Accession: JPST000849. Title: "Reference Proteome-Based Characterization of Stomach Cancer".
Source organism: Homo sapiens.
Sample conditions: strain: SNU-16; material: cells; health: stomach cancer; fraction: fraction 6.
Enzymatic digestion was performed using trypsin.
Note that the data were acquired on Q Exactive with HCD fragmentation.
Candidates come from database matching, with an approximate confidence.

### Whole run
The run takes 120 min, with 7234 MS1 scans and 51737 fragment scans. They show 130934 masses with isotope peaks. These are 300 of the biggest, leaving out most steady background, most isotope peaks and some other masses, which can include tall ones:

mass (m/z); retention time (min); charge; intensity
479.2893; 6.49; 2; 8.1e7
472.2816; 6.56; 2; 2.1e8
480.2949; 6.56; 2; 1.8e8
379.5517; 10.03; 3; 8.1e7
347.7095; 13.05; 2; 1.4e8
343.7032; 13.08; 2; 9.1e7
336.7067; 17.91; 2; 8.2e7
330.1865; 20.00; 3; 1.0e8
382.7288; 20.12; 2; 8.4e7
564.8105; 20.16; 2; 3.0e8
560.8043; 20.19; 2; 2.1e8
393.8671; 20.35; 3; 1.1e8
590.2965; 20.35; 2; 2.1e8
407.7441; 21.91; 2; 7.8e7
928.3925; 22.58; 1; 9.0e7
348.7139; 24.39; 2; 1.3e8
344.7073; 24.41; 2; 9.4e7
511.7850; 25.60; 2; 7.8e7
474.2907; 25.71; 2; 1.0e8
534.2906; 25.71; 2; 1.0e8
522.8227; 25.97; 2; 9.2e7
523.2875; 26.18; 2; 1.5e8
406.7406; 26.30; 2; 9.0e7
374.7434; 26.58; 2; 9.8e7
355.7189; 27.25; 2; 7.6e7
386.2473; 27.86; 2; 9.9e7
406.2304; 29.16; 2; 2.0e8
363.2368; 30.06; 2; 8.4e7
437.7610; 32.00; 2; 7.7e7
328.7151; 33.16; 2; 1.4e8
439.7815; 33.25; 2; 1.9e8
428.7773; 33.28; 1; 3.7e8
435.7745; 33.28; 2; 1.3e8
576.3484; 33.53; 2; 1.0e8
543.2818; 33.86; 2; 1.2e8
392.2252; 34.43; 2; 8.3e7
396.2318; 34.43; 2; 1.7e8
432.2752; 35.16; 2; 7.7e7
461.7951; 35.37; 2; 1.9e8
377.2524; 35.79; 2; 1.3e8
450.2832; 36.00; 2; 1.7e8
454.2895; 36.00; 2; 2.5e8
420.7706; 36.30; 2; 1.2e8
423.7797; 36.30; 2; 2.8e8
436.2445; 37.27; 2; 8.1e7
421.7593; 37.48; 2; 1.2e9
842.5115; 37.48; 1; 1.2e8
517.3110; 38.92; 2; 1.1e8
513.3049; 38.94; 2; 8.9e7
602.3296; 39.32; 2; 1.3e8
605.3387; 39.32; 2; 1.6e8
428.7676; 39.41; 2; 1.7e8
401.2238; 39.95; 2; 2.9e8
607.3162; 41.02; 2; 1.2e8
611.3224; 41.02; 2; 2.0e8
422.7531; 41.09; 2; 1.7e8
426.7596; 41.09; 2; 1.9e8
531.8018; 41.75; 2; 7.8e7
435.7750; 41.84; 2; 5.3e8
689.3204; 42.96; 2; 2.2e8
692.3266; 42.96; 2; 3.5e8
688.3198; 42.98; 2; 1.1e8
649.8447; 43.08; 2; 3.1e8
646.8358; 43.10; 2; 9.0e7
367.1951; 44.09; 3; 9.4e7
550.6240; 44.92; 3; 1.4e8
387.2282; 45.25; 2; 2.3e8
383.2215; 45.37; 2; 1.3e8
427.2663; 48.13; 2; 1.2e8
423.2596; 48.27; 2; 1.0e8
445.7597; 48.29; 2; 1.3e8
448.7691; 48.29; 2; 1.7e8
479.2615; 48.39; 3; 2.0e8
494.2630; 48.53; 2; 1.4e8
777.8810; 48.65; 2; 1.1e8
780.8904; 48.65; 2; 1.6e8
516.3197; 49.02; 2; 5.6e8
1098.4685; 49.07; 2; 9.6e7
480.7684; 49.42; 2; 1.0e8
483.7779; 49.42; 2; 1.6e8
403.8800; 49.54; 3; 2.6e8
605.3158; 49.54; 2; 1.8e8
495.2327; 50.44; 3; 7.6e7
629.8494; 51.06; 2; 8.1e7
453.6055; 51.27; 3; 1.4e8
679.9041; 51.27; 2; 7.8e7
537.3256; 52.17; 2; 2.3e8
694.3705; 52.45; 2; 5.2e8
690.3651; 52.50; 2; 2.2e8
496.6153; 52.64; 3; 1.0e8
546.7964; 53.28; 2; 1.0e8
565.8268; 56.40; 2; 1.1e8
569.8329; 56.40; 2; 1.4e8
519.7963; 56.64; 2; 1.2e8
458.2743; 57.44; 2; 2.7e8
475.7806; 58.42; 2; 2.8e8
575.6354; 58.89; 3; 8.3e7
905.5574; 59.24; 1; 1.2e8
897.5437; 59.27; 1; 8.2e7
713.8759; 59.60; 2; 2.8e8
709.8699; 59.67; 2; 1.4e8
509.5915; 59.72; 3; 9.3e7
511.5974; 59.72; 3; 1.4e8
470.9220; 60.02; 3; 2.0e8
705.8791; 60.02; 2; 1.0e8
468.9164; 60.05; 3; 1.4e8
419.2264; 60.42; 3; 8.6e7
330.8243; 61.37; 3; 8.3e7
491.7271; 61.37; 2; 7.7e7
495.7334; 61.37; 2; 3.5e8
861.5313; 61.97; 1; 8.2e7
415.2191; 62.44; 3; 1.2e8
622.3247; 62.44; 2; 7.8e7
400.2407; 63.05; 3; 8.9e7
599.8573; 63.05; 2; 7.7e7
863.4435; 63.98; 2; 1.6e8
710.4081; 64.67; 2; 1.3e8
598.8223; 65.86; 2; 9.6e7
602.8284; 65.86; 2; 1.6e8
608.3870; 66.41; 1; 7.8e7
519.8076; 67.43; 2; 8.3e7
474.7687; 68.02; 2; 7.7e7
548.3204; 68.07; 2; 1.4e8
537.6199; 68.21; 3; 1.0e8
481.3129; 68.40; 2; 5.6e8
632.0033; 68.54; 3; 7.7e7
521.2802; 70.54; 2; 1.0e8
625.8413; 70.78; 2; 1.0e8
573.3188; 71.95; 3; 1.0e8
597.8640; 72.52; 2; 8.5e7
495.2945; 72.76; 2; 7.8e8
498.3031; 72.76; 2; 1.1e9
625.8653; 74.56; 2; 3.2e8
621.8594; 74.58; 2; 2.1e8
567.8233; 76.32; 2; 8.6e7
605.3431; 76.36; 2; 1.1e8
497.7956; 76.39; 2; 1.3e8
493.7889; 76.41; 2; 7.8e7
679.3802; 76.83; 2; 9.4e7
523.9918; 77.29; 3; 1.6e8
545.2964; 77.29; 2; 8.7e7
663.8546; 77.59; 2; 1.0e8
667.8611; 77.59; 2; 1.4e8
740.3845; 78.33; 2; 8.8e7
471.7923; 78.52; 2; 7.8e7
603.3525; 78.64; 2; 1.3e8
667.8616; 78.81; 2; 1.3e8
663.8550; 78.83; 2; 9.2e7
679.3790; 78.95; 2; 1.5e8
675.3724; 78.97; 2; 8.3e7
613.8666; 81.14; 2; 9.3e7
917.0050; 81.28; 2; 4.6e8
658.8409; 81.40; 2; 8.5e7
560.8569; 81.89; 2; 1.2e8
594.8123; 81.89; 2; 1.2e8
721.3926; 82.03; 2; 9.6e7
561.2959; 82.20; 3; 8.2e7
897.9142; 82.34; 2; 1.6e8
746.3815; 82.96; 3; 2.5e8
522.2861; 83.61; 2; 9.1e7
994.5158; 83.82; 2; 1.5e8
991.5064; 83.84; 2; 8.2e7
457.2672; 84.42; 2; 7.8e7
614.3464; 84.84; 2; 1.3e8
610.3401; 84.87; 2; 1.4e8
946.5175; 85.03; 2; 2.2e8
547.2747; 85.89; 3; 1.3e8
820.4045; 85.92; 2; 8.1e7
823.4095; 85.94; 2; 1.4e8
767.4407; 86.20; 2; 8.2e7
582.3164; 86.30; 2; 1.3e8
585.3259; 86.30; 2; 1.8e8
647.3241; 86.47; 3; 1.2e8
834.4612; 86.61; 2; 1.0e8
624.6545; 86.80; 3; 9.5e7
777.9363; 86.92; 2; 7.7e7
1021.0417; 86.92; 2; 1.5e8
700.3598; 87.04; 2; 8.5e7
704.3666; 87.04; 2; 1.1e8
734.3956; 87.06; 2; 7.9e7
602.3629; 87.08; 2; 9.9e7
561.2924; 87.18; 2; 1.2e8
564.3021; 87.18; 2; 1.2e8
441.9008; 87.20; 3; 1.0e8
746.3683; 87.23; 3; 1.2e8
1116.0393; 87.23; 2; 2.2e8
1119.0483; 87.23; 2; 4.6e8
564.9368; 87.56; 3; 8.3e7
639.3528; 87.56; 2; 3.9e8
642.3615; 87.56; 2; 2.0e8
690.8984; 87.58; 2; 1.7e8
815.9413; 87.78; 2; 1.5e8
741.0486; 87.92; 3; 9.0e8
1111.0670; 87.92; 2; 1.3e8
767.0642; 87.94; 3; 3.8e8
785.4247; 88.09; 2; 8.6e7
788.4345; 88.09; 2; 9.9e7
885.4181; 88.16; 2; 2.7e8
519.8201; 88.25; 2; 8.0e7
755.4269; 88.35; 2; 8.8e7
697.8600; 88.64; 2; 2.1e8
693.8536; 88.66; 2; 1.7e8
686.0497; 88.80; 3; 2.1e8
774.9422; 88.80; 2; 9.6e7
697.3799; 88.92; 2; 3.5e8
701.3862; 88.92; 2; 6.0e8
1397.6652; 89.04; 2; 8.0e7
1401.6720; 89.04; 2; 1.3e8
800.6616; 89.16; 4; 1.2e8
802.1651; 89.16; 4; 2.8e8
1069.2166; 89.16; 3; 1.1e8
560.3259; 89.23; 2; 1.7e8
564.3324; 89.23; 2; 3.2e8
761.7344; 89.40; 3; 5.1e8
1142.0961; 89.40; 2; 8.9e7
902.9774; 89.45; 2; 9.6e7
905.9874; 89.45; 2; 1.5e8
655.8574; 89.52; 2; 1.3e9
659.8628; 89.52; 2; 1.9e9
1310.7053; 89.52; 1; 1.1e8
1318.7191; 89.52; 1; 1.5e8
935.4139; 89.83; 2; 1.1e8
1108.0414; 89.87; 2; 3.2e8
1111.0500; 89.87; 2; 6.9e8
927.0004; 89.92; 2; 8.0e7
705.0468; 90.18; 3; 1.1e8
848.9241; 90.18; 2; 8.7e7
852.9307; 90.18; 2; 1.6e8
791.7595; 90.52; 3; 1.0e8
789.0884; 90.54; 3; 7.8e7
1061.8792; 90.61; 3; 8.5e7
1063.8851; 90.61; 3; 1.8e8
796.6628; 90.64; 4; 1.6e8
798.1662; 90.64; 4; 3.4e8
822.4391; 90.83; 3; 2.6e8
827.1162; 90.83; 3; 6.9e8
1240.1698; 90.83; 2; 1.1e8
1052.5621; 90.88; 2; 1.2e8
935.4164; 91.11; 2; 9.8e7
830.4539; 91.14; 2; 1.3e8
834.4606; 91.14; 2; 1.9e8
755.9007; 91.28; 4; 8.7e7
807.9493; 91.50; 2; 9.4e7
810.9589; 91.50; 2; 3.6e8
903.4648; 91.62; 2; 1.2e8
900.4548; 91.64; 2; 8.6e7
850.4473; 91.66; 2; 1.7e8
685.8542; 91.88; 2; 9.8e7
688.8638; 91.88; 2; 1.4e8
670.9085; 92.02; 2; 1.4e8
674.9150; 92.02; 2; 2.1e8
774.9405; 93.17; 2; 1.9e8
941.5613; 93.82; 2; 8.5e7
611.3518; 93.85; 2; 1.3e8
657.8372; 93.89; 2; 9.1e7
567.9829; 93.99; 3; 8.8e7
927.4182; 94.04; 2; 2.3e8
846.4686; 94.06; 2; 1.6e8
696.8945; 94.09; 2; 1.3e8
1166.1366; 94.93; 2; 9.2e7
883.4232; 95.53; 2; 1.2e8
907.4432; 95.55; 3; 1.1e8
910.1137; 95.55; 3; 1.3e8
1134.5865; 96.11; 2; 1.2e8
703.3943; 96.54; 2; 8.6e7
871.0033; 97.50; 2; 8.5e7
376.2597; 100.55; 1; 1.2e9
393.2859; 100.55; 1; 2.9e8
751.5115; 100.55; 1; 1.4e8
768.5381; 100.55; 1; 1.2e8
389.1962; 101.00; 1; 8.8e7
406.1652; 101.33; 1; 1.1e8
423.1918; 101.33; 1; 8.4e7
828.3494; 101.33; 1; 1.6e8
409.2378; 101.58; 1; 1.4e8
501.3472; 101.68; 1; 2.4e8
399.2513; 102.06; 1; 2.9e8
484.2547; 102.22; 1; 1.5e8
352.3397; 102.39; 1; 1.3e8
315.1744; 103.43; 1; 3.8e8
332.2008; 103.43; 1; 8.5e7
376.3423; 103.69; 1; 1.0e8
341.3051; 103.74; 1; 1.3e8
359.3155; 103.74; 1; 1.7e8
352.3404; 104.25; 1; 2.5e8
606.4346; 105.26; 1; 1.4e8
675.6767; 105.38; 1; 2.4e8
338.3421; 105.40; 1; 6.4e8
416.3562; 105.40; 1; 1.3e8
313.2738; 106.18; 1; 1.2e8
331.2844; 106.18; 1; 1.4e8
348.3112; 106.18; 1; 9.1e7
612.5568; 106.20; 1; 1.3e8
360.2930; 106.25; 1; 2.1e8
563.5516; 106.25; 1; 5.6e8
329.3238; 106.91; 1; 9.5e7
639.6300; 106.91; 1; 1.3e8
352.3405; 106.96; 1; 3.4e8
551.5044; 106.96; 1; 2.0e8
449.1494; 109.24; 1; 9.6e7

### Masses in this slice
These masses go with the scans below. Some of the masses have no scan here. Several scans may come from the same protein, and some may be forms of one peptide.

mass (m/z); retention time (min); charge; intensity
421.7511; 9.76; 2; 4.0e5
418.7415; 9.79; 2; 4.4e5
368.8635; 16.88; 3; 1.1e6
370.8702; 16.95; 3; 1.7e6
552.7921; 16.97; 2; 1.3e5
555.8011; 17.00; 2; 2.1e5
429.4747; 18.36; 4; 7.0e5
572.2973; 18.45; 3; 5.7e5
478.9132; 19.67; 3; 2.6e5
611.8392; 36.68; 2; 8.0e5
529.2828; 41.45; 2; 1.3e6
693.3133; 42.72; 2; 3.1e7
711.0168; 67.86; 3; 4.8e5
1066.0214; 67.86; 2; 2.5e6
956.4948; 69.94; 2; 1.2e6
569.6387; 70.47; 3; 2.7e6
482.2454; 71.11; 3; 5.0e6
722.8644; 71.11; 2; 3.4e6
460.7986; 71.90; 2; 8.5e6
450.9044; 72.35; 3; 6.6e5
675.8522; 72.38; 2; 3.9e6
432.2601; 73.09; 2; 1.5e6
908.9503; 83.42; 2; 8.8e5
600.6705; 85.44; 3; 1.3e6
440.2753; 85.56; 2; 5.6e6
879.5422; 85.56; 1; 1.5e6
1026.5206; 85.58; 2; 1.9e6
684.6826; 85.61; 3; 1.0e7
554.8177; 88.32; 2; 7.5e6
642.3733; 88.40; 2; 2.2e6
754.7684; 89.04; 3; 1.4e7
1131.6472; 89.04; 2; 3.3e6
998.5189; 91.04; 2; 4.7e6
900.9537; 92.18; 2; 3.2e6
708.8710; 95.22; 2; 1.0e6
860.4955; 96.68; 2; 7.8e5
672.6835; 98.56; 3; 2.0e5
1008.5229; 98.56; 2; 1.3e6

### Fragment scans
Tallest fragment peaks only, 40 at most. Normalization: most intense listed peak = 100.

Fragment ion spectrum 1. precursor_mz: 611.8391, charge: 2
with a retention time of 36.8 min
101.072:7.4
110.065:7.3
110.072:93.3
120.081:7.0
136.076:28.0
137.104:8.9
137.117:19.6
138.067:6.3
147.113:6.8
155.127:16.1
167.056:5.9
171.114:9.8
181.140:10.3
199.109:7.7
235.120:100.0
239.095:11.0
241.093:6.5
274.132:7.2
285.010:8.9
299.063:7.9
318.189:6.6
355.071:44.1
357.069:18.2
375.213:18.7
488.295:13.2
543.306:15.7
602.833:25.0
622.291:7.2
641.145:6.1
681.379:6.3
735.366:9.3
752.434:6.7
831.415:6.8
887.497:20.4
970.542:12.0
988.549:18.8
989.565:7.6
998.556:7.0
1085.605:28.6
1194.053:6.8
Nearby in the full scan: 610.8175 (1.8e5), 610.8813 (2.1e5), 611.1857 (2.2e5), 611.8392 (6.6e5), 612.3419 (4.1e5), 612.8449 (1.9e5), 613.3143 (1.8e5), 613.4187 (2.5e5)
Candidates: {"HPTTGQILGYK(+8.01)": "99%"}
Explained peaks:
ion	m/z
imm. Q	101.072
imm. H	110.072
imm. Y	136.076
y1-H2O	137.117
y1	155.127
int. LG	171.114
int. PT	199.109
b2	235.120
y2	318.189
y3	375.213
y4	488.295
y10++	543.306
parent-H2O++	602.833
b6	622.291
b7	735.366
y8	887.497
y9-H2O	970.542
y9	988.549
y10	1085.605

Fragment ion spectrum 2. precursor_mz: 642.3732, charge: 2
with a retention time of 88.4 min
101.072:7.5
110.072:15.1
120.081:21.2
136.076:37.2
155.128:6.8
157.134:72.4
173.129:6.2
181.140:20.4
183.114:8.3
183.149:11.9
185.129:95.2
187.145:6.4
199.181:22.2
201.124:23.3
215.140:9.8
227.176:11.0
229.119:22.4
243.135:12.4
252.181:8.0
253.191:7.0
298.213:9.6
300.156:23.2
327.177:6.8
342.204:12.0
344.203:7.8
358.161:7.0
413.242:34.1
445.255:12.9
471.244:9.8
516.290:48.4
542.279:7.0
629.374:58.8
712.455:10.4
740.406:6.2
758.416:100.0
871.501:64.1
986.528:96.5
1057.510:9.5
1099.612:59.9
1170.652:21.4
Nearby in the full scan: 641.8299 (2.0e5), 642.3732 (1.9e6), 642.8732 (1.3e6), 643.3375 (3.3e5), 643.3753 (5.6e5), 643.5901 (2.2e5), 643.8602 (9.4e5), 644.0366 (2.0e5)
Candidates: {"LALDIEIATYR(+6.02)": "85%", "LALDLEIATYR(+6.02)": "10%"}
Explained peaks (best match):
ion	m/z
imm. Y	136.076
a2	157.134
y1	181.140
b2	185.129
int. LD-CO	201.124
int. IE-CO	215.140
int. LD	229.119
int. IE	243.135
b3	298.213
int. ALD	300.156
y2-NH3	327.177
int. LDI	342.204
y2	344.203
int. DIE	358.161
b4	413.242
y3	445.255
int. LDIE	471.244
y4	516.290
y5	629.374
y6-H2O	740.406
y6	758.416
y7	871.501
y8	986.528
y9	1099.612
y10	1170.652

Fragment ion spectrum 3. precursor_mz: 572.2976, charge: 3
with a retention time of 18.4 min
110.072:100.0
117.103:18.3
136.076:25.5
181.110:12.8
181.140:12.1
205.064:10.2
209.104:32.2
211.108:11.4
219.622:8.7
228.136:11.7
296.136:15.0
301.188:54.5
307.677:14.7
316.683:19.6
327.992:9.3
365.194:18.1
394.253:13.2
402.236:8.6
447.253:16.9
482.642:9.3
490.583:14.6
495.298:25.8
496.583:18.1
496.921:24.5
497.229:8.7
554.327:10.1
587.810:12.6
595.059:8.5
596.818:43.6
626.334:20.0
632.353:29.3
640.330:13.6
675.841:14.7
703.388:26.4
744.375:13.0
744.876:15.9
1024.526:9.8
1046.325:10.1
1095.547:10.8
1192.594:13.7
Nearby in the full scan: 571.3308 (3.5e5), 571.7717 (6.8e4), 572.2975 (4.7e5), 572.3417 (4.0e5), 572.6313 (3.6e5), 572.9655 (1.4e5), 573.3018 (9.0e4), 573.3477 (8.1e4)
Candidates: {"VQHASPAGTYAHTVNR(+6.02)": "99%"}
Explained peaks:
ion	m/z
imm. H	110.072
imm. Y	136.076
int. HA-CO	181.110
y1	181.140
int. HA	209.104
b2-NH3	211.108
b2	228.136
int. HAS	296.136
y5-H2O++	307.677
y5++	316.683
b3	365.194
y3	394.253
y4	495.298
y14+++	496.583
y14+++ iso1	496.921
y11-H2O++	587.810
y11++	596.818
y5	632.353
y12++	640.330
y13++	675.841
y6	703.388
y14++	744.375
y14++ iso1	744.876
y9	1024.526
y10	1095.547
y11	1192.594

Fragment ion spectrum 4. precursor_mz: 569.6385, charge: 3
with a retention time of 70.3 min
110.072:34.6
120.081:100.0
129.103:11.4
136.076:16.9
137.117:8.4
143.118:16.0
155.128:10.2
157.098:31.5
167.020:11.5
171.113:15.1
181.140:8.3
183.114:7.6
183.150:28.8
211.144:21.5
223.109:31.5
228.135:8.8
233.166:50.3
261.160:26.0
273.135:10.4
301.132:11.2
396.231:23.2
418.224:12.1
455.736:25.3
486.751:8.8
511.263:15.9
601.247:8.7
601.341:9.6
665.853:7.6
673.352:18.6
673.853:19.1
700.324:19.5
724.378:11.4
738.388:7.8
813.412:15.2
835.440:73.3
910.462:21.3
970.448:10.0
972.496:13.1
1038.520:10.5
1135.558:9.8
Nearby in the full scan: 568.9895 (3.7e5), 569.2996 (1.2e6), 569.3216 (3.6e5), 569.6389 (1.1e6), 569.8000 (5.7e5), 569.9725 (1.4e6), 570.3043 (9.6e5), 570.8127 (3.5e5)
Candidates: {"FLTPIYHPNIDSAGR(+6.02)": "99%"}
Explained peaks:
ion	m/z
imm. H	110.072
imm. F	120.081
imm. Y	136.076
y1	181.140
int. PI-CO	183.150
int. PI	211.144
int. NI	228.135
a2	233.166
b2	261.160
int. YH-CO	273.135
int. YH	301.132
y4	396.231
y8++	418.224
y9++	486.751
y5	511.263
y12++	673.352
y12++ iso1	673.853
y7	738.388
y8	835.440
y9	972.496
y10	1135.558

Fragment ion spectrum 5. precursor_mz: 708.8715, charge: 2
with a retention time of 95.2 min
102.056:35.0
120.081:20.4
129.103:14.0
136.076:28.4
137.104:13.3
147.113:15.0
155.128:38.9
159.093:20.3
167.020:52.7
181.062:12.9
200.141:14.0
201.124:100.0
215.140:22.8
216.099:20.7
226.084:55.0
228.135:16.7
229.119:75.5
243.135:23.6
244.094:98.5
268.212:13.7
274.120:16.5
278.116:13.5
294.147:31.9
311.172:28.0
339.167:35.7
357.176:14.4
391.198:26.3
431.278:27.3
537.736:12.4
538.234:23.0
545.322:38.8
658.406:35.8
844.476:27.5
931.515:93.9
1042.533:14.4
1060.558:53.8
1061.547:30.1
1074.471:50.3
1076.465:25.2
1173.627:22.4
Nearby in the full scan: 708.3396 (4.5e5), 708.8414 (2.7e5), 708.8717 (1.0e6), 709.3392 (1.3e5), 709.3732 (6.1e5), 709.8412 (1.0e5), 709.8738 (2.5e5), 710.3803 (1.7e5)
Candidates: {"ENLESWLNYLK(+8.01)": "99%"}
Explained peaks:
ion	m/z
a1	102.056
imm. Y	136.076
y1	155.128
imm. W	159.093
int. NL-CO	200.141
int. LE-CO	215.140
a2	216.099
b2-H2O	226.084
int. NL	228.135
int. LE	243.135
b2	244.094
y2	268.212
int. SW	274.120
int. NY	278.116
b3-H2O	339.167
b3	357.176
int. LNY	391.198
y3	431.278
y4	545.322
y5	658.406
y6	844.476
y7	931.515
y8-H2O	1042.533
y8	1060.558
y9	1173.627

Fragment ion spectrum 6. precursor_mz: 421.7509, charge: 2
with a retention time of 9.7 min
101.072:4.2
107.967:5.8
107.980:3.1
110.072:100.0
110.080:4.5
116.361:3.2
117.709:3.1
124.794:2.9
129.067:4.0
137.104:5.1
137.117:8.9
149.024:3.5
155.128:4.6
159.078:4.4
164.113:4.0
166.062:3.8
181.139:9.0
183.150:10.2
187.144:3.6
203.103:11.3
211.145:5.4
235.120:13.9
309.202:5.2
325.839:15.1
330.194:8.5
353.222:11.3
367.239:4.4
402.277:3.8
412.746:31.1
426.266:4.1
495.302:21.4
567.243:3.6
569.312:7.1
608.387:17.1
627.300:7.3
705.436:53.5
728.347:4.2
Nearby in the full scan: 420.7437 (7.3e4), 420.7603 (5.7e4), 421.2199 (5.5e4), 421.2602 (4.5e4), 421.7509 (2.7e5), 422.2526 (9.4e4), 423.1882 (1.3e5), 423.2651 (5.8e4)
Candidates: {"HPIQVSR(+6.02)": "99%"}
Explained peaks:
ion	m/z
imm. Q	101.072
imm. H	110.072
y1-NH3	164.113
y1	181.139
int. PI-CO	183.150
int. PI	211.145
b2	235.120
b3-H2O	330.194
y6++	353.222
y3	367.239
parent-H2O++	412.746
y4	495.302
y5	608.387
y6	705.436

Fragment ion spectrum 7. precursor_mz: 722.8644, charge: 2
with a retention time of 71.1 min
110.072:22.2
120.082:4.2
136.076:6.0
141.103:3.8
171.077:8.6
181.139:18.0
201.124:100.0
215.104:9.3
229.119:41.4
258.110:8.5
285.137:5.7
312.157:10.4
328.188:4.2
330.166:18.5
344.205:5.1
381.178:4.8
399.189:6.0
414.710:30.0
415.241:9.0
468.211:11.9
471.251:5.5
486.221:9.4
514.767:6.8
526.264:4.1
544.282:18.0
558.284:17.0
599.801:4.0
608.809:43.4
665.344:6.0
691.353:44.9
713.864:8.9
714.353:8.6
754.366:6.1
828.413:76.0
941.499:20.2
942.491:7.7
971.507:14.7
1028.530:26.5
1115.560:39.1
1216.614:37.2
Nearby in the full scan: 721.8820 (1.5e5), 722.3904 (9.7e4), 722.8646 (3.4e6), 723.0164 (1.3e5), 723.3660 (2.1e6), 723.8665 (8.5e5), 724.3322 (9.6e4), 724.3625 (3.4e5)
Candidates: {"DITSSIHFEAYR(+6.02)": "99%"}
Explained peaks:
ion	m/z
imm. H	110.072
imm. F	120.082
imm. Y	136.076
y1	181.139
a2	201.124
b2	229.119
int. HF	285.137
b3-H2O	312.157
b3	330.166
y2	344.205
b4-H2O	399.189
y6++	414.710
y3	415.241
y7++	471.251
b5-H2O	486.221
y8++	514.767
y4	544.282
y9++	558.284
y10-H2O++	599.801
y10++	608.809
y11++	665.344
y5	691.353
parent-H2O++	713.864
parent-NH3++	714.353
y6	828.413
y7	941.499
y8	1028.530
y9	1115.560
y10	1216.614

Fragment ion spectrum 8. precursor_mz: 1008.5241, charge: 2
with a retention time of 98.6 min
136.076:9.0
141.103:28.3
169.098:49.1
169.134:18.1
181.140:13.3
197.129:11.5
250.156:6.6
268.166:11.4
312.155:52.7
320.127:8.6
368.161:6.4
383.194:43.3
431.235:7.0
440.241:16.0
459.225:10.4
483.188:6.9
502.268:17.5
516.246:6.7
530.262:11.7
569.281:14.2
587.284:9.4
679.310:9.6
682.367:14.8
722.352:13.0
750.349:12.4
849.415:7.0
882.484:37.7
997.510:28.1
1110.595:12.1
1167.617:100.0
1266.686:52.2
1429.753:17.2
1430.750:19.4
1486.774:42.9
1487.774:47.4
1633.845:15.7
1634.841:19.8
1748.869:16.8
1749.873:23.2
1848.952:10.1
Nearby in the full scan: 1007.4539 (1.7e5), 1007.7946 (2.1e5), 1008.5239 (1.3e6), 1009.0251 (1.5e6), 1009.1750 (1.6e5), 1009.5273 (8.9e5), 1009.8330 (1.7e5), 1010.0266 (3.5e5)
Candidates: {"APVDFGYVGIDSILEQMR(+6.02)": "90%"}
Explained peaks:
ion	m/z
imm. Y	136.076
a2	141.103
b2	169.098
int. PV-CO	169.134
y1	181.140
int. PV	197.129
b3-H2O	250.156
b3	268.166
int. PVD	312.155
int. DFG	320.127
int. FGY	368.161
b4	383.194
y3	440.241
int. PVDF	459.225
int. DFGY	483.188
a5	502.268
int. PVDFG	516.246
b5	530.262
y4	569.281
b6	587.284
int. PVDFGY	679.310
y5	682.367
a7	722.352
b7	750.349
b8	849.415
y7	882.484
y8	997.510
y9	1110.595
y10	1167.617
y11	1266.686
y12	1429.753
y12 iso1	1430.750
y13	1486.774
y13 iso1	1487.774
y14	1633.845
y14 iso1	1634.841
y15	1748.869
y15 iso1	1749.873

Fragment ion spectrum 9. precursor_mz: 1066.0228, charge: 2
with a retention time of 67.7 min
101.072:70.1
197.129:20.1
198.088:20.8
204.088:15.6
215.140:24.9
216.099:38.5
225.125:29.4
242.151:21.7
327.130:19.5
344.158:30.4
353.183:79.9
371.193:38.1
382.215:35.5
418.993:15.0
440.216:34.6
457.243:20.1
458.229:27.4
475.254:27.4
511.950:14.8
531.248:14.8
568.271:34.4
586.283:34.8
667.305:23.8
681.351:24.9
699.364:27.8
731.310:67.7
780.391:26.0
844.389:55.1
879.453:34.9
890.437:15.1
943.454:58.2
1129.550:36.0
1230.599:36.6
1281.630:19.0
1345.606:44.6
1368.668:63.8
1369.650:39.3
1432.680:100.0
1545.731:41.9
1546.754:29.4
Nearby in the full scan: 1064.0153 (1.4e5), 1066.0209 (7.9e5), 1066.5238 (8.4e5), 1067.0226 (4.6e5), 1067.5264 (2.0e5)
Candidates: {"ELQSQISDTSVVLSM(+15.99)DNSR(+6.02)": "99%"}
Explained peaks:
ion	m/z
imm. Q	101.072
int. QS-H2O	198.088
a2	215.140
int. QS	216.099
b2-H2O	225.125
int. LQ	242.151
int. QSQ	344.158
b3-H2O	353.183
b3	371.193
y3	382.215
b4-H2O	440.216
b4	458.229
b5-H2O	568.271
b5	586.283
y6-CH4SO	667.305
b6-H2O	681.351
b6	699.364
y6	731.310
y7-CH4SO	780.391
y7	844.389
y8	943.454
y10	1129.550
y11	1230.599
y12-CH4SO	1281.630
y13-CH4SO	1368.668
y13	1432.680
y14	1545.731

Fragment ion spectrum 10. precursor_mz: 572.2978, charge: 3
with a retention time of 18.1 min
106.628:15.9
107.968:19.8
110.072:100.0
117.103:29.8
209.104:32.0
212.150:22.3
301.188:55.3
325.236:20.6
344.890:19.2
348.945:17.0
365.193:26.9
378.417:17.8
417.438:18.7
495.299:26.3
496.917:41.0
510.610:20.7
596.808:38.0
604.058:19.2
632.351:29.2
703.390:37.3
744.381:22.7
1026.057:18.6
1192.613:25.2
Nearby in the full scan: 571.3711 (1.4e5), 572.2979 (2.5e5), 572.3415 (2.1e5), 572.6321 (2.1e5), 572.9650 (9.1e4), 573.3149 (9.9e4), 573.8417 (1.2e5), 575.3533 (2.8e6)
Same precursor as scan 3 and at about the same time. Shared peaks include that scan's b3, y4, y5, y6, y11, y11++ and y14++.
Candidates: {"VQHASPAGTYAHTVNR(+6.02)": "90%"}
Explained peaks:
ion	m/z
imm. H	110.072
int. HA	209.104
b3	365.193
y4	495.299
y11++	596.808
y5	632.351
y6	703.390
y14++	744.381
y11	1192.613

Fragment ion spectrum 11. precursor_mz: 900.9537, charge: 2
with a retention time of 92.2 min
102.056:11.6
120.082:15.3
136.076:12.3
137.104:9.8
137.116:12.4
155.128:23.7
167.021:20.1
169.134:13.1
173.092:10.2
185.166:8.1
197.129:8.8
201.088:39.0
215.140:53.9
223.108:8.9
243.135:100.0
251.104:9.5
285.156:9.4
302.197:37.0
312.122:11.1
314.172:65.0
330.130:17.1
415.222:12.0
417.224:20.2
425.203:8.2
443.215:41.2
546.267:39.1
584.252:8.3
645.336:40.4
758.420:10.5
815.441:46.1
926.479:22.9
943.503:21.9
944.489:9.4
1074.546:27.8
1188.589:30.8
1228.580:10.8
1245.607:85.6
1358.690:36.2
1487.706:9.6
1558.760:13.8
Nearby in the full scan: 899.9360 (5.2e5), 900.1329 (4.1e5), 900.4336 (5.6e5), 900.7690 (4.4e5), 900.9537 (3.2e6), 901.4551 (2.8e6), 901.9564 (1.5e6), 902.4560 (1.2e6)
Candidates: {"LEAELGNMQGLVEDFK(+8.01)": "99%"}
Explained peaks:
ion	m/z
imm. E	102.056
imm. F	120.082
y1-H2O	137.116
y1	155.128
int. EA-CO	173.092
int. EA	201.088
a2	215.140
b2	243.135
int. LGN	285.156
y2	302.197
int. EAE-H2O	312.122
b3	314.172
int. EAE	330.130
a4	415.222
y3	417.224
b4-H2O	425.203
b4	443.215
y4	546.267
y5	645.336
y6	758.420
y7	815.441
y8-NH3	926.479
y8	943.503
y9	1074.546
y10	1188.589
y11-NH3	1228.580
y11	1245.607
y12	1358.690
y14	1558.760

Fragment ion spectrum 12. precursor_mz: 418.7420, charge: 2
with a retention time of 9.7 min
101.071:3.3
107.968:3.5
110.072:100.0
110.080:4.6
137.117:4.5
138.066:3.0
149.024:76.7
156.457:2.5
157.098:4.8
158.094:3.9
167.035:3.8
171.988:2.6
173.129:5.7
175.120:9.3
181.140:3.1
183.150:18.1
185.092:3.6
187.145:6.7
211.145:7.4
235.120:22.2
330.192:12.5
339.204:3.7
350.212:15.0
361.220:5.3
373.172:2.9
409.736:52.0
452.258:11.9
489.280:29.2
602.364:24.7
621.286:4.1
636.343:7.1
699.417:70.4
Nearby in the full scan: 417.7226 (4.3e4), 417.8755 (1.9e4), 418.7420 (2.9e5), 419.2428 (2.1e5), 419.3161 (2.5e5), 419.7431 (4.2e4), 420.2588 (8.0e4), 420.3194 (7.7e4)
Compared with scan 6, this peptide measures about 6.02 Da lighter. The peaks in common include that scan's b2. Shifted by that mass: that scan's y1 to 175.120, y3 to 361.220, y4 to 489.280, y5 to 602.364, y6 to 699.417.
Candidates: {"HPIQVSR": "99%"}
Explained peaks:
ion	m/z
imm. Q	101.071
imm. H	110.072
y1-NH3	158.094
y1	175.120
int. PI-CO	183.150
int. PI	211.145
b2	235.120
b3-H2O	330.192
int. PIQ	339.204
y6++	350.212
y3	361.220
parent-H2O++	409.736
y4	489.280
y5	602.364
y6	699.417

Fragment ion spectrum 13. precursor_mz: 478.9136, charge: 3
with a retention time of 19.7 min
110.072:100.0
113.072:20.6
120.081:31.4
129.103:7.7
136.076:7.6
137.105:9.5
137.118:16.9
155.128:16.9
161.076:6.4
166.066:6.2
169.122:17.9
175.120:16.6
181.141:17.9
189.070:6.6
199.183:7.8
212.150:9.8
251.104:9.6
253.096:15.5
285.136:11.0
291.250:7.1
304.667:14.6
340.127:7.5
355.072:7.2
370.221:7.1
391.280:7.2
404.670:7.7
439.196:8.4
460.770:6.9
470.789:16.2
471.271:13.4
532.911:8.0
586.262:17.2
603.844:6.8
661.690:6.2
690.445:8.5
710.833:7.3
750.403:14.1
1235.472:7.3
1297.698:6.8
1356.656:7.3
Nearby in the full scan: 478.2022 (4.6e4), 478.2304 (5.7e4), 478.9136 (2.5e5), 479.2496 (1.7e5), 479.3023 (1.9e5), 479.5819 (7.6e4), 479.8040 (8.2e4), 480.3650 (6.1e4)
Candidates: {"HDSVFVAAHTSAGK(+8.01)": "99%"}
Explained peaks:
ion	m/z
imm. H	110.072
imm. F	120.081
y1-H2O	137.118
y1	155.128
y2	212.150
b2	253.096
y6++	304.667
b3	340.127
y4	370.221
b4	439.196
y5	471.271
b5	586.262
y8	750.403

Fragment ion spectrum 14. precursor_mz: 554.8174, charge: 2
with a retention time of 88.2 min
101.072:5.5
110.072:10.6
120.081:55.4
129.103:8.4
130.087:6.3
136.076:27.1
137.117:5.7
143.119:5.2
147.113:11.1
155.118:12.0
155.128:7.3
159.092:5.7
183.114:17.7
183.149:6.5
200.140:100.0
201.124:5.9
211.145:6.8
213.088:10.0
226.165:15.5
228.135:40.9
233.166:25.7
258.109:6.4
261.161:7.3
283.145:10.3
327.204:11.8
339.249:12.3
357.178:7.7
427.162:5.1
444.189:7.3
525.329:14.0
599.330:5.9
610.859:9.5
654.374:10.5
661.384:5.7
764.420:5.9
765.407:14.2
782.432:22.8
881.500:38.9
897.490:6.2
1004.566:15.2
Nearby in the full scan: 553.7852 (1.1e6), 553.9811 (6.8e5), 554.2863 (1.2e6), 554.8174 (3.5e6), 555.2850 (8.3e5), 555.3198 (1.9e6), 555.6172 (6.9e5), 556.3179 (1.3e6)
Candidates: {"NLVQEWLAK(+8.01)": "99%"}
Explained peaks:
ion	m/z
imm. Q	101.072
y1-H2O	137.117
y1	155.128
imm. W	159.092
a2	200.140
y2	226.165
b2	228.135
int. QE	258.109
b3	327.204
y3	339.249
int. VQE	357.178
int. QEW	444.189
y4	525.329
y5	654.374
y6-H2O	764.420
y6-NH3	765.407
y6	782.432
y7	881.500

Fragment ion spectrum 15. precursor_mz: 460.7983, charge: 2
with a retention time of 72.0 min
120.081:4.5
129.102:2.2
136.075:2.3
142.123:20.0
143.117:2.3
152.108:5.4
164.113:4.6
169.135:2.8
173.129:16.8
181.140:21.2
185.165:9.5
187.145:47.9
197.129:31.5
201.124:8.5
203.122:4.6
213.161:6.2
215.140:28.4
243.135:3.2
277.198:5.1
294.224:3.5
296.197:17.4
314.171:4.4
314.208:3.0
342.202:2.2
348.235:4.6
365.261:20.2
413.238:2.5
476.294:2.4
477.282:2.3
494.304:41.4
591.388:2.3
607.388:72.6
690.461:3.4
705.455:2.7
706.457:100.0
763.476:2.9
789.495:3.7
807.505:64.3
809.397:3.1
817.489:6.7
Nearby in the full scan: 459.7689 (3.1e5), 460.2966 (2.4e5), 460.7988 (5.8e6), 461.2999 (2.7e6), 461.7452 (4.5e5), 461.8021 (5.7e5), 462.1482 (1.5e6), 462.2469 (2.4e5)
Candidates: {"ITVLEALR(+6.02)": "99%"}
Explained peaks:
ion	m/z
y1-NH3	164.113
int. TV-CO	173.129
y1	181.140
int. VL-CO	185.165
a2	187.145
b2-H2O	197.129
int. TV	201.124
int. VL	213.161
b2	215.140
int. LE	243.135
y2-NH3	277.198
y2	294.224
b3-H2O	296.197
int. LEA	314.171
b3	314.208
int. VLE	342.202
y3-NH3	348.235
y3	365.261
int. VLEA	413.238
y4-H2O	476.294
y4-NH3	477.282
y4	494.304
y5	607.388
y6	706.457
y7-H2O	789.495
y7	807.505

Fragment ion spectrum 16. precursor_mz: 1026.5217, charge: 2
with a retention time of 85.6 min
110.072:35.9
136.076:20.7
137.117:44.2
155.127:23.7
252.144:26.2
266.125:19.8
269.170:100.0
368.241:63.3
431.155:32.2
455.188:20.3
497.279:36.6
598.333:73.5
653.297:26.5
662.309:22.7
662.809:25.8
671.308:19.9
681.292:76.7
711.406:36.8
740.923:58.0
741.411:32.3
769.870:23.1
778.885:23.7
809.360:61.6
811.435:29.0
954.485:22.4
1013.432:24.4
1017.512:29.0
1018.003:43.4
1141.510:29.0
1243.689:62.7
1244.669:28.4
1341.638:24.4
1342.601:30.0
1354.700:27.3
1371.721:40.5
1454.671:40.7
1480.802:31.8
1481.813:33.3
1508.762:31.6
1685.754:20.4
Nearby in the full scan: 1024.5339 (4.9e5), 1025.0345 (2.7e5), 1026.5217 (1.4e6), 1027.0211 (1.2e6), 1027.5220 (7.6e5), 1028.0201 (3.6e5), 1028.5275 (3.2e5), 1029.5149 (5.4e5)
Candidates: {"SGGGGDIHQGFQSLLTEVNK(+8.01)": "99%"}
Explained peaks:
ion	m/z
imm. H	110.072
y1-H2O	137.117
y1	155.127
y2-NH3	252.144
int. HQ	266.125
y2	269.170
y3	368.241
b6	431.155
y4	497.279
y5	598.333
a8	653.297
b14-H2O++	662.309
b14-NH3++	662.809
b14++	671.308
b8	681.292
y6	711.406
b16-NH3++	769.870
b9	809.360
y14++	811.435
y18++	954.485
b11	1013.432
parent-H2O++	1017.512
parent-NH3++	1018.003
b12	1141.510
y11	1243.689
b14	1341.638
y12-NH3	1354.700
y12	1371.721

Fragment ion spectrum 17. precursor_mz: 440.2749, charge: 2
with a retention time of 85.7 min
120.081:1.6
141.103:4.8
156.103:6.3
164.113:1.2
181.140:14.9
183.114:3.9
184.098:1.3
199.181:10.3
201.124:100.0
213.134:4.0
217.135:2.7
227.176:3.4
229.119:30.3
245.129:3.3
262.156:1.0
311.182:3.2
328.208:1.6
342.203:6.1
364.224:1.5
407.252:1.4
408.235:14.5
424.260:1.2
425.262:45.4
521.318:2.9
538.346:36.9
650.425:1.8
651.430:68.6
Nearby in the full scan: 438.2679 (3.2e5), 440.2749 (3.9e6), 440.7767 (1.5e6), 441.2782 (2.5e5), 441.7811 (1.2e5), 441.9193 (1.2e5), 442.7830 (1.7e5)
Candidates: {"DIILPFR(+6.02)": "99%"}
Explained peaks:
ion	m/z
imm. F	120.081
y1-NH3	164.113
y1	181.140
int. II-CO	199.181
a2	201.124
int. PF-CO	217.135
int. II	227.176
b2	229.119
int. PF	245.129
y2-NH3	311.182
y2	328.208
b3	342.203
y3-H2O	407.252
y3-NH3	408.235
y3	425.262
y4-NH3	521.318
y4	538.346
y5	651.430

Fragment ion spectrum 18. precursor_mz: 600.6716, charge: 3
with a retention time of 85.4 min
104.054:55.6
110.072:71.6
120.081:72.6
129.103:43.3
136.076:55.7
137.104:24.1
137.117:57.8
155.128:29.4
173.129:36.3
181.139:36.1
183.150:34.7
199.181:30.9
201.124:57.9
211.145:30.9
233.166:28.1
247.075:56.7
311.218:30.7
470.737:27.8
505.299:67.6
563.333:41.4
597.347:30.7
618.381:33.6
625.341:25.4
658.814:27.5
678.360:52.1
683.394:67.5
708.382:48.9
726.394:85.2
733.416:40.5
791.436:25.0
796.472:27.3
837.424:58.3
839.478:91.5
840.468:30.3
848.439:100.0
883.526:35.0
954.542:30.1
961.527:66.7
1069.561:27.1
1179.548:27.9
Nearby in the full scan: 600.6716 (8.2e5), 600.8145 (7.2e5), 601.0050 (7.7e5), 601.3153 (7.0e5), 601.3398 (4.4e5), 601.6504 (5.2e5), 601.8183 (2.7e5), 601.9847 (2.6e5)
Candidates: {"K(+8.01)PIDYTILDDIGHGVK(+8.01)": "99%"}
Explained peaks:
ion	m/z
imm. H	110.072
imm. Y	136.076
y1-H2O	137.117
y1	155.128
int. PI-CO	183.150
int. PI	211.145
y3	311.218
y5	505.299
a5	597.347
y6	618.381
b5	625.341
b6-H2O	708.382
b6	726.394
y7	733.416
b7	839.478
y8	848.439
y9	961.527

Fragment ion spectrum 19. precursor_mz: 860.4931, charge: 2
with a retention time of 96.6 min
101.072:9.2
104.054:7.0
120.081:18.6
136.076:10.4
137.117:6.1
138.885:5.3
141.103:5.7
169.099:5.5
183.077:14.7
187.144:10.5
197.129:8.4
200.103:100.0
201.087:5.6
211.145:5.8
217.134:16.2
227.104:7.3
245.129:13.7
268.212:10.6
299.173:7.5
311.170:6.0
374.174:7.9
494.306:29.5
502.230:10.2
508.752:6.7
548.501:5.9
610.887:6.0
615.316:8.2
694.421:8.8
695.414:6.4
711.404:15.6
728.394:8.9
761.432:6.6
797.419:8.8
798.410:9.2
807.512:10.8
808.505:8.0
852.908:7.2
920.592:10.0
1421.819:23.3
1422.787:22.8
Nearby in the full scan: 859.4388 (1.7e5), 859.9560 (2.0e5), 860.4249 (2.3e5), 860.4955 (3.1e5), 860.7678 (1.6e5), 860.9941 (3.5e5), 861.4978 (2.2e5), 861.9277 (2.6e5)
Candidates: {"AQVPFEQILSLPELK(+8.01)": "99%"}
Explained peaks:
ion	m/z
imm. Q	101.072
imm. F	120.081
y1-H2O	137.117
b2-NH3	183.077
int. VP	197.129
b2	200.103
int. LP	211.145
int. PF-CO	217.134
int. PE	227.104
int. PF	245.129
y2	268.212
b3	299.173
int. PFE	374.174
y4	494.306
int. PFEQ	502.230
int. PFEQI	615.316
y6	694.421
y12++	711.404
y7	807.512
y8	920.592
y12	1421.819

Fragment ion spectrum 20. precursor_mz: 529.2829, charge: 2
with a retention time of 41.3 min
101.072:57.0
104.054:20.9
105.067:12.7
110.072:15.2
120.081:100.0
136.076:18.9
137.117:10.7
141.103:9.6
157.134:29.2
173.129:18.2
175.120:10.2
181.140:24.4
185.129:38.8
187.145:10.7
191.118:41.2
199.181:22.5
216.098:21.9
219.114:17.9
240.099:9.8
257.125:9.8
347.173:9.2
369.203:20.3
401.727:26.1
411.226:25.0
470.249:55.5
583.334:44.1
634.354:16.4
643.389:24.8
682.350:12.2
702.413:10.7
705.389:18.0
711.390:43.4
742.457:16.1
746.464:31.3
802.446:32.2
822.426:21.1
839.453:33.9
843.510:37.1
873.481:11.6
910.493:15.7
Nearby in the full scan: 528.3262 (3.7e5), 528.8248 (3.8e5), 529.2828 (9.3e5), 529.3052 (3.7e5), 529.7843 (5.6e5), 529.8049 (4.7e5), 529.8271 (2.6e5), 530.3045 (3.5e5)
Candidates: {"FAQQITGMR(+6.02)": "99%"}
Explained peaks:
ion	m/z
imm. Q	101.072
imm. M	104.054
imm. F	120.081
y1	181.140
a2	191.118
b2	219.114
int. QQ	257.125
b3	347.173
y3	369.203
y7-H2O++	411.226
y4	470.249
y5	583.334
y6	711.390
y7-NH3	822.426
y7	839.453
y8	910.493

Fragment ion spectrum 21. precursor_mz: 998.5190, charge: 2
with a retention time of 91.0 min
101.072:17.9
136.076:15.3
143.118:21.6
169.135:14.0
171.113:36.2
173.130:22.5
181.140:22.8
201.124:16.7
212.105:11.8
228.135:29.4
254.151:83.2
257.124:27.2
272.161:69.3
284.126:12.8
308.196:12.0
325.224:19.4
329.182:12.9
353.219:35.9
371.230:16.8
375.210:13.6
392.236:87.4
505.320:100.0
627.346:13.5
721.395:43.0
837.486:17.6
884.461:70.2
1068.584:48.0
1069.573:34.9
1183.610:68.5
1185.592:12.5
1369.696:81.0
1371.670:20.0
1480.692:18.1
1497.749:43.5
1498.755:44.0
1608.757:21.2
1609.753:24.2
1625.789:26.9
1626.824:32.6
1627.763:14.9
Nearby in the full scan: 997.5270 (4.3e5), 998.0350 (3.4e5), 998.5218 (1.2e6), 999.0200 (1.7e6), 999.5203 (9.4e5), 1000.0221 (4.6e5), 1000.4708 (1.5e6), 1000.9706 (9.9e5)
Candidates: {"GLTVQQWDALYTDLPNR(+6.02)": "99%"}
Explained peaks:
ion	m/z
imm. Q	101.072
imm. Y	136.076
a2	143.118
b2	171.113
int. TV-CO	173.130
y1	181.140
int. TV	201.124
int. PN	212.105
int. VQ	228.135
b3-H2O	254.151
int. QQ	257.124
b3	272.161
int. TVQ	329.182
b4-H2O	353.219
b4	371.230
y3-NH3	375.210
y3	392.236
y4	505.320
b6	627.346
y6	721.395
y7	884.461
y9	1068.584
y10	1183.610
y11	1369.696
y12	1497.749
y12 iso1	1498.755

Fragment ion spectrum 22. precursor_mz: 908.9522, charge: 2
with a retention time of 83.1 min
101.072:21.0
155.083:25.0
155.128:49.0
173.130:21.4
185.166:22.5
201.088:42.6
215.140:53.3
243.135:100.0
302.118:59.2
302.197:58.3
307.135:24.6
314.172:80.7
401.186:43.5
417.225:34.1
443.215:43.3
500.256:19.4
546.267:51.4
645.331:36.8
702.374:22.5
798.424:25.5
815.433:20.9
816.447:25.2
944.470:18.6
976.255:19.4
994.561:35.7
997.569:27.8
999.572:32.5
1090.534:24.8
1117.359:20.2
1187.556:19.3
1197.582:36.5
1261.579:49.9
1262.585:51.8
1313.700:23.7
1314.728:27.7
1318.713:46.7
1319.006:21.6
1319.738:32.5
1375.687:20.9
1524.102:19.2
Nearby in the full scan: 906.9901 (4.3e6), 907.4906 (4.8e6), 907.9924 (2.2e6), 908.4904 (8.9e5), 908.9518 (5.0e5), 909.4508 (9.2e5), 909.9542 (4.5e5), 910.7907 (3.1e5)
Relative to scan 11, this peptide measures about 16.00 Da heavier. The peaks in common include that scan's b3, b4, y1, y2, y3, y4, y5 and y7. Shifted by that mass: that scan's y9 to 1090.534.
Candidates: {"LEAELGNM(+15.99)QGLVEDFK(+8.01)": "99%"}
Explained peaks:
ion	m/z
imm. Q	101.072
y1	155.128
int. EA	201.088
a2	215.140
b2	243.135
y2	302.197
b3	314.172
y3	417.225
b4	443.215
y4	546.267
y5	645.331
y7-NH3	798.424
y7	815.433
y9	1090.534
y10-NH3	1187.556

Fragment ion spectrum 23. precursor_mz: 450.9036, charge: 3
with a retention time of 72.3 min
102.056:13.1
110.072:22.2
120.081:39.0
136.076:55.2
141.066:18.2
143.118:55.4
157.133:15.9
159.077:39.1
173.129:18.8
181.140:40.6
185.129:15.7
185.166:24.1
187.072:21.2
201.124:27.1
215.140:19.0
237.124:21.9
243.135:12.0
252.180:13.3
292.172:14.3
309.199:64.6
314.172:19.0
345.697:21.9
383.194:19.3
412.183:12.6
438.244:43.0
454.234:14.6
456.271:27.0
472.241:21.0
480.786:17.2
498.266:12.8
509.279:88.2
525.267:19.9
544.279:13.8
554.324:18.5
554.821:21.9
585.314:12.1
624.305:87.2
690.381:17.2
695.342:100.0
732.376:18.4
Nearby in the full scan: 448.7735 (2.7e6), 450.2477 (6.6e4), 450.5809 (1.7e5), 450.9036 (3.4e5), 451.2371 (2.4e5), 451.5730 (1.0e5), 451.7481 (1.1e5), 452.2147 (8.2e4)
Candidates: {"ASLEAAIADAEQR(+6.02)": "99%"}
Explained peaks:
ion	m/z
imm. E	102.056
b2-H2O	141.066
int. AI-CO	157.133
b2	159.077
int. SL-CO	173.129
y1	181.140
int. AI	185.129
int. AD	187.072
int. SL	201.124
int. LE-CO	215.140
int. LE	243.135
y2-NH3	292.172
y2	309.199
int. LEA	314.172
b4-H2O	383.194
y3	438.244
b5-H2O	454.234
b5	472.241
y4	509.279
b6-H2O	525.267
y5	624.305
y6	695.342

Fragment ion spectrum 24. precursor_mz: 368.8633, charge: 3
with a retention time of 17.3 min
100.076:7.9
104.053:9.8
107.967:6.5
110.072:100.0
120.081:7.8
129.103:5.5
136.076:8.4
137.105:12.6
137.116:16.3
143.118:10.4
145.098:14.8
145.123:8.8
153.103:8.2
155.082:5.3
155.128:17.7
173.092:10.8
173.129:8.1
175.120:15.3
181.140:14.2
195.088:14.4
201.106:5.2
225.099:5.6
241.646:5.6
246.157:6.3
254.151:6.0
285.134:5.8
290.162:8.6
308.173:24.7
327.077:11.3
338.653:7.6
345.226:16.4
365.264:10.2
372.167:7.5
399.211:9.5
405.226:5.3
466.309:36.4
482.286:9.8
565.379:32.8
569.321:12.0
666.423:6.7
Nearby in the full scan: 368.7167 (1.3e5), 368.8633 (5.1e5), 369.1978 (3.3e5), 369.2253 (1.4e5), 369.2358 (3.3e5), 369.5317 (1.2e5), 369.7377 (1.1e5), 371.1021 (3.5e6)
Candidates: {"HGIPMSHVAR": "99%"}
Explained peaks:
ion	m/z
imm. M	104.053
imm. H	110.072
y1	175.120
b2	195.088
int. SH	225.099
y4++	241.646
y2	246.157
b3-H2O	290.162
b3	308.173
y3	345.226
y7++	399.211
b4	405.226
y4	482.286
y5	569.321

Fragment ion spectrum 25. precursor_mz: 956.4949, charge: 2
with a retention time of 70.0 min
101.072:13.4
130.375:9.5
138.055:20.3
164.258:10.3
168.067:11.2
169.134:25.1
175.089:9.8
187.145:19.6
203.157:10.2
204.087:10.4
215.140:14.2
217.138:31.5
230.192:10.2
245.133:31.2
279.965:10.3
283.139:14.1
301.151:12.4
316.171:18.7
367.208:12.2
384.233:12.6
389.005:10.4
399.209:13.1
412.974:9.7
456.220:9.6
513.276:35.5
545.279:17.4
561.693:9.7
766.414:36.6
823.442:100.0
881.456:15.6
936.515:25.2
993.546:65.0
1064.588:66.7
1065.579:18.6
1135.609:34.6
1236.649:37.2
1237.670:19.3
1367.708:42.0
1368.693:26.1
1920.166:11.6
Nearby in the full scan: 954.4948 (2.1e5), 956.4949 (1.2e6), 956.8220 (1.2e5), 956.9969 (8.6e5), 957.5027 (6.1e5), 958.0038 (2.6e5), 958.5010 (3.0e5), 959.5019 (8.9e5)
Candidates: {"LMATQMTAAGLGPGVEQTK(+8.01)": "99%"}
Explained peaks:
ion	m/z
imm. Q	101.072
a2	217.138
b2	245.133
int. ATQ-H2O	283.139
int. ATQ	301.151
b3	316.171
y3-NH3	367.208
y3	384.233
b4-H2O	399.209
y4	513.276
b5	545.279
y7	766.414
y8	823.442
y9	936.515
y10	993.546
y11	1064.588
y12	1135.609
y13	1236.649
y14	1367.708

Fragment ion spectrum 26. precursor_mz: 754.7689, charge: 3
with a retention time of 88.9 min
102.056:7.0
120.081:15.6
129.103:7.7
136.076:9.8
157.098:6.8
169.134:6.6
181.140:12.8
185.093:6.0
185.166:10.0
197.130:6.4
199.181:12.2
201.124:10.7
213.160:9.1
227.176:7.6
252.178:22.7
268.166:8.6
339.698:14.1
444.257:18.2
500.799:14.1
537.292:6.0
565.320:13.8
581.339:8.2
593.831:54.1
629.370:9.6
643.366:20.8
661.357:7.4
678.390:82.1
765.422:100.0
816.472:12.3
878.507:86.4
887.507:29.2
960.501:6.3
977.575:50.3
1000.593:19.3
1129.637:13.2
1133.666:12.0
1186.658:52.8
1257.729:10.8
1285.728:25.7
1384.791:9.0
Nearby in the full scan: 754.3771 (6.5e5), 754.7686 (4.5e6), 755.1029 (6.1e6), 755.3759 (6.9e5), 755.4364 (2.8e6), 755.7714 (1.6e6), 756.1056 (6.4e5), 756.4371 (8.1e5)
Candidates: {"LLSR(+6.02)PQDALEGVVLSPSLEAR(+6.02)": "99%"}
Explained peaks:
ion	m/z
imm. E	102.056
int. GV-CO	129.103
int. GV	157.098
y1	181.140
int. SP	185.093
int. VL-CO	185.166
a2	199.181
int. LS	201.124
int. VL	213.160
b2	227.176
y2	252.178
y6++	339.698
b8++	444.257
b9++	500.799
b10++	565.320
y5	581.339
b11++	593.831
b12++	643.366
y6-NH3	661.357
y6	678.390
y7	765.422
b7	816.472
y8	878.507
b8	887.507
y9	977.575
b9	1000.593
b10	1129.637
y11	1133.666
b11	1186.658
a12	1257.729
b12	1285.728
b13	1384.791

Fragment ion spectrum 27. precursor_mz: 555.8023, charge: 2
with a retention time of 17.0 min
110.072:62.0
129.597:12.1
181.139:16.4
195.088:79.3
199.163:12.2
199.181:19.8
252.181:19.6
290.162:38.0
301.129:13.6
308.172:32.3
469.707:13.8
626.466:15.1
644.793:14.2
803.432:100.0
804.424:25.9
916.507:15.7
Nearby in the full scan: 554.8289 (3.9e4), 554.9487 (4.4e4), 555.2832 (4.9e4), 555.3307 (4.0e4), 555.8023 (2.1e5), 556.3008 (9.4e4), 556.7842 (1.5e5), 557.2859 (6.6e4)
Relative to scan 24, this peptide measures about 6.02 Da heavier. Shared peaks include that scan's b2 and b3. Shifted by that mass: that scan's y1 to 181.139.
Candidates: {"HGIPMSHVAR(+6.02)": "85%"}
Explained peaks:
ion	m/z
imm. H	110.072
y1	181.139
b2	195.088
b3-H2O	290.162
b3	308.172
y7	803.432
y8	916.507

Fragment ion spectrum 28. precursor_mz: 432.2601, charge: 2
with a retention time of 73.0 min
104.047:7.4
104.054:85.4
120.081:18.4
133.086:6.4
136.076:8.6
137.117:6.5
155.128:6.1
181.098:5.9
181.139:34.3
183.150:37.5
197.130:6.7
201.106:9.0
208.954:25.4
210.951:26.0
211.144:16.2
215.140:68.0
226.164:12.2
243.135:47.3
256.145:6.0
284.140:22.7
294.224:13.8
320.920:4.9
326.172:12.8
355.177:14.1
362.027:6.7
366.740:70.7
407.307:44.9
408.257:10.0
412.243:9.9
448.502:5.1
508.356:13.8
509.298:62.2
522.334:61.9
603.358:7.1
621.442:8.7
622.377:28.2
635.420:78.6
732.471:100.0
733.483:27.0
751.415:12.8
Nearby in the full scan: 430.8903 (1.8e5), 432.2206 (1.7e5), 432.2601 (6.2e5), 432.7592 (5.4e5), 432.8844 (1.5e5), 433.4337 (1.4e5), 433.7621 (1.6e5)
Candidates: {"MPLDILR(+6.02)": "99%"}
Explained peaks:
ion	m/z
imm. M	104.054
y1	181.139
int. PL-CO	183.150
a2	201.106
int. PL	211.144
y2	294.224
int. PLD	326.172
y6++	366.740
y3	407.307
y4	522.334
y5	635.420
y6	732.471

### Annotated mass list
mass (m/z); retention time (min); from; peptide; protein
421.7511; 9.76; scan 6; HPIQVSR(+6.02); ATAD3A (or a close relative)
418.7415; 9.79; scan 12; HPIQVSR; ATAD3A (or a close relative)
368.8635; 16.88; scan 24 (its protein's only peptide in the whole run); HGIPMSHVAR; ACP1 (rests on one peptide)
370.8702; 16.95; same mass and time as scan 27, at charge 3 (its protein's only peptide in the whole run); HGIPMSHVAR(+6.02); ACP1 (rests on one peptide)
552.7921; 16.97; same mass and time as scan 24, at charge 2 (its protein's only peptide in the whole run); HGIPMSHVAR; ACP1 (rests on one peptide)
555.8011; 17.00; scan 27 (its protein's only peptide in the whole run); HGIPMSHVAR(+6.02); ACP1 (rests on one peptide)
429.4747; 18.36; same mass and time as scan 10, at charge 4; VQHASPAGTYAHTVNR(+6.02); ALPP (or a close relative)
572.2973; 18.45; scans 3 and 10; VQHASPAGTYAHTVNR(+6.02); ALPP (or a close relative)
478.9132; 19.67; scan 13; HDSVFVAAHTSAGK(+8.01); SKIC2
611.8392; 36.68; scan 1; HPTTGQILGYK(+8.01); SKIC2
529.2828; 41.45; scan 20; FAQQITGMR(+6.02); RAB12
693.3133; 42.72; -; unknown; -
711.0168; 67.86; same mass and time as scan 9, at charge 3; ELQSQISDTSVVLSM(+15.99)DNSR(+6.02); KRT8 (or a close relative)
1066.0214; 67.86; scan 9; ELQSQISDTSVVLSM(+15.99)DNSR(+6.02); KRT8 (or a close relative)
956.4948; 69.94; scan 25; LMATQMTAAGLGPGVEQTK(+8.01); SYMPK
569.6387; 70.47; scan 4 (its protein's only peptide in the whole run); FLTPIYHPNIDSAGR(+6.02); UBE2T (rests on one peptide)
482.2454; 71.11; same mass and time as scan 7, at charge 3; DITSSIHFEAYR(+6.02); SEPTIN9
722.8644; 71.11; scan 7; DITSSIHFEAYR(+6.02); SEPTIN9
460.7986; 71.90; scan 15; ITVLEALR(+6.02); ATAD3A (or a close relative)
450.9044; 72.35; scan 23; ASLEAAIADAEQR(+6.02); KRT8 (or a close relative)
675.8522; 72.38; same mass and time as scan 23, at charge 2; ASLEAAIADAEQR(+6.02); KRT8 (or a close relative)
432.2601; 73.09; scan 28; MPLDILR(+6.02); RAB12
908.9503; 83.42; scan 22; LEAELGNM(+15.99)QGLVEDFK(+8.01); KRT8 (or a close relative)
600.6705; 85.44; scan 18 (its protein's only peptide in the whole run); K(+8.01)PIDYTILDDIGHGVK(+8.01); ABI2 (rests on one peptide)
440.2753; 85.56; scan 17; DIILPFR(+6.02); AP2M1
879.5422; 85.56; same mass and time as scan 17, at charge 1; DIILPFR(+6.02); AP2M1
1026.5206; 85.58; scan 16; SGGGGDIHQGFQSLLTEVNK(+8.01); SERPINB6
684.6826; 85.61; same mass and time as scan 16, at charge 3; SGGGGDIHQGFQSLLTEVNK(+8.01); SERPINB6
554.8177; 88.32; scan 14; NLVQEWLAK(+8.01); ALPP (or a close relative)
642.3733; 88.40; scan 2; LALDIEIATYR(+6.02); KRT8 (or a close relative)
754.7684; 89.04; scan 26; LLSR(+6.02)PQDALEGVVLSPSLEAR(+6.02); ATAD3A
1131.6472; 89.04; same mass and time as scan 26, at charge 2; LLSR(+6.02)PQDALEGVVLSPSLEAR(+6.02); ATAD3A
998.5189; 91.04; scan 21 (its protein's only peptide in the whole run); GLTVQQWDALYTDLPNR(+6.02); PGM3 (rests on one peptide)
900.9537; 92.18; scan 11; LEAELGNMQGLVEDFK(+8.01); KRT8 (or a close relative)
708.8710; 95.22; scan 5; ENLESWLNYLK(+8.01); GNL3
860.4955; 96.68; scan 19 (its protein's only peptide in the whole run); AQVPFEQILSLPELK(+8.01); CIB1 (rests on one peptide)
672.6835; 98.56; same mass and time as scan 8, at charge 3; APVDFGYVGIDSILEQMR(+6.02); SEPTIN9
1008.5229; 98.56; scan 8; APVDFGYVGIDSILEQMR(+6.02); SEPTIN9

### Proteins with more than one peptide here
- Scans 1 and 13: 2 peptides of Superkiller complex protein 2 (SKIC2, Q15477). These scans cover residues 107-117 and 325-338 of its 1246 residues.
- Scans 2, 9, 11, 22 and 23: 4 peptides of Keratin, type II cytoskeletal 8 (KRT8, P05787). These scans cover residues 161-176, 234-252, 329-341 and 382-392 of its 483 residues. 2 of the peptides could also come from a close relative.
- Scans 3, 10 and 14: 2 peptides of Alkaline phosphatase, placental type (ALPP, P05187). These scans cover residues 173-188 and 254-262 of its 535 residues. Each could also come from a close relative.
- Scans 6, 12, 15 and 26: 3 peptides of ATPase family AAA domain-containing protein 3A (ATAD3A, Q9NVI7). These scans cover residues 291-305 and 307-327 of its 586 residues. 2 of the peptides could also come from a close relative.
- Scans 7 and 8: 2 peptides of Septin-9 (SEPTIN9, Q9UHD8). These scans cover residues 272-289 and 550-561 of its 586 residues.
- Scans 20 and 28: 2 peptides of Ras-related protein Rab-12 (RAB12, Q6IQ22). These scans cover residues 173-181 and 208-214 of its 244 residues.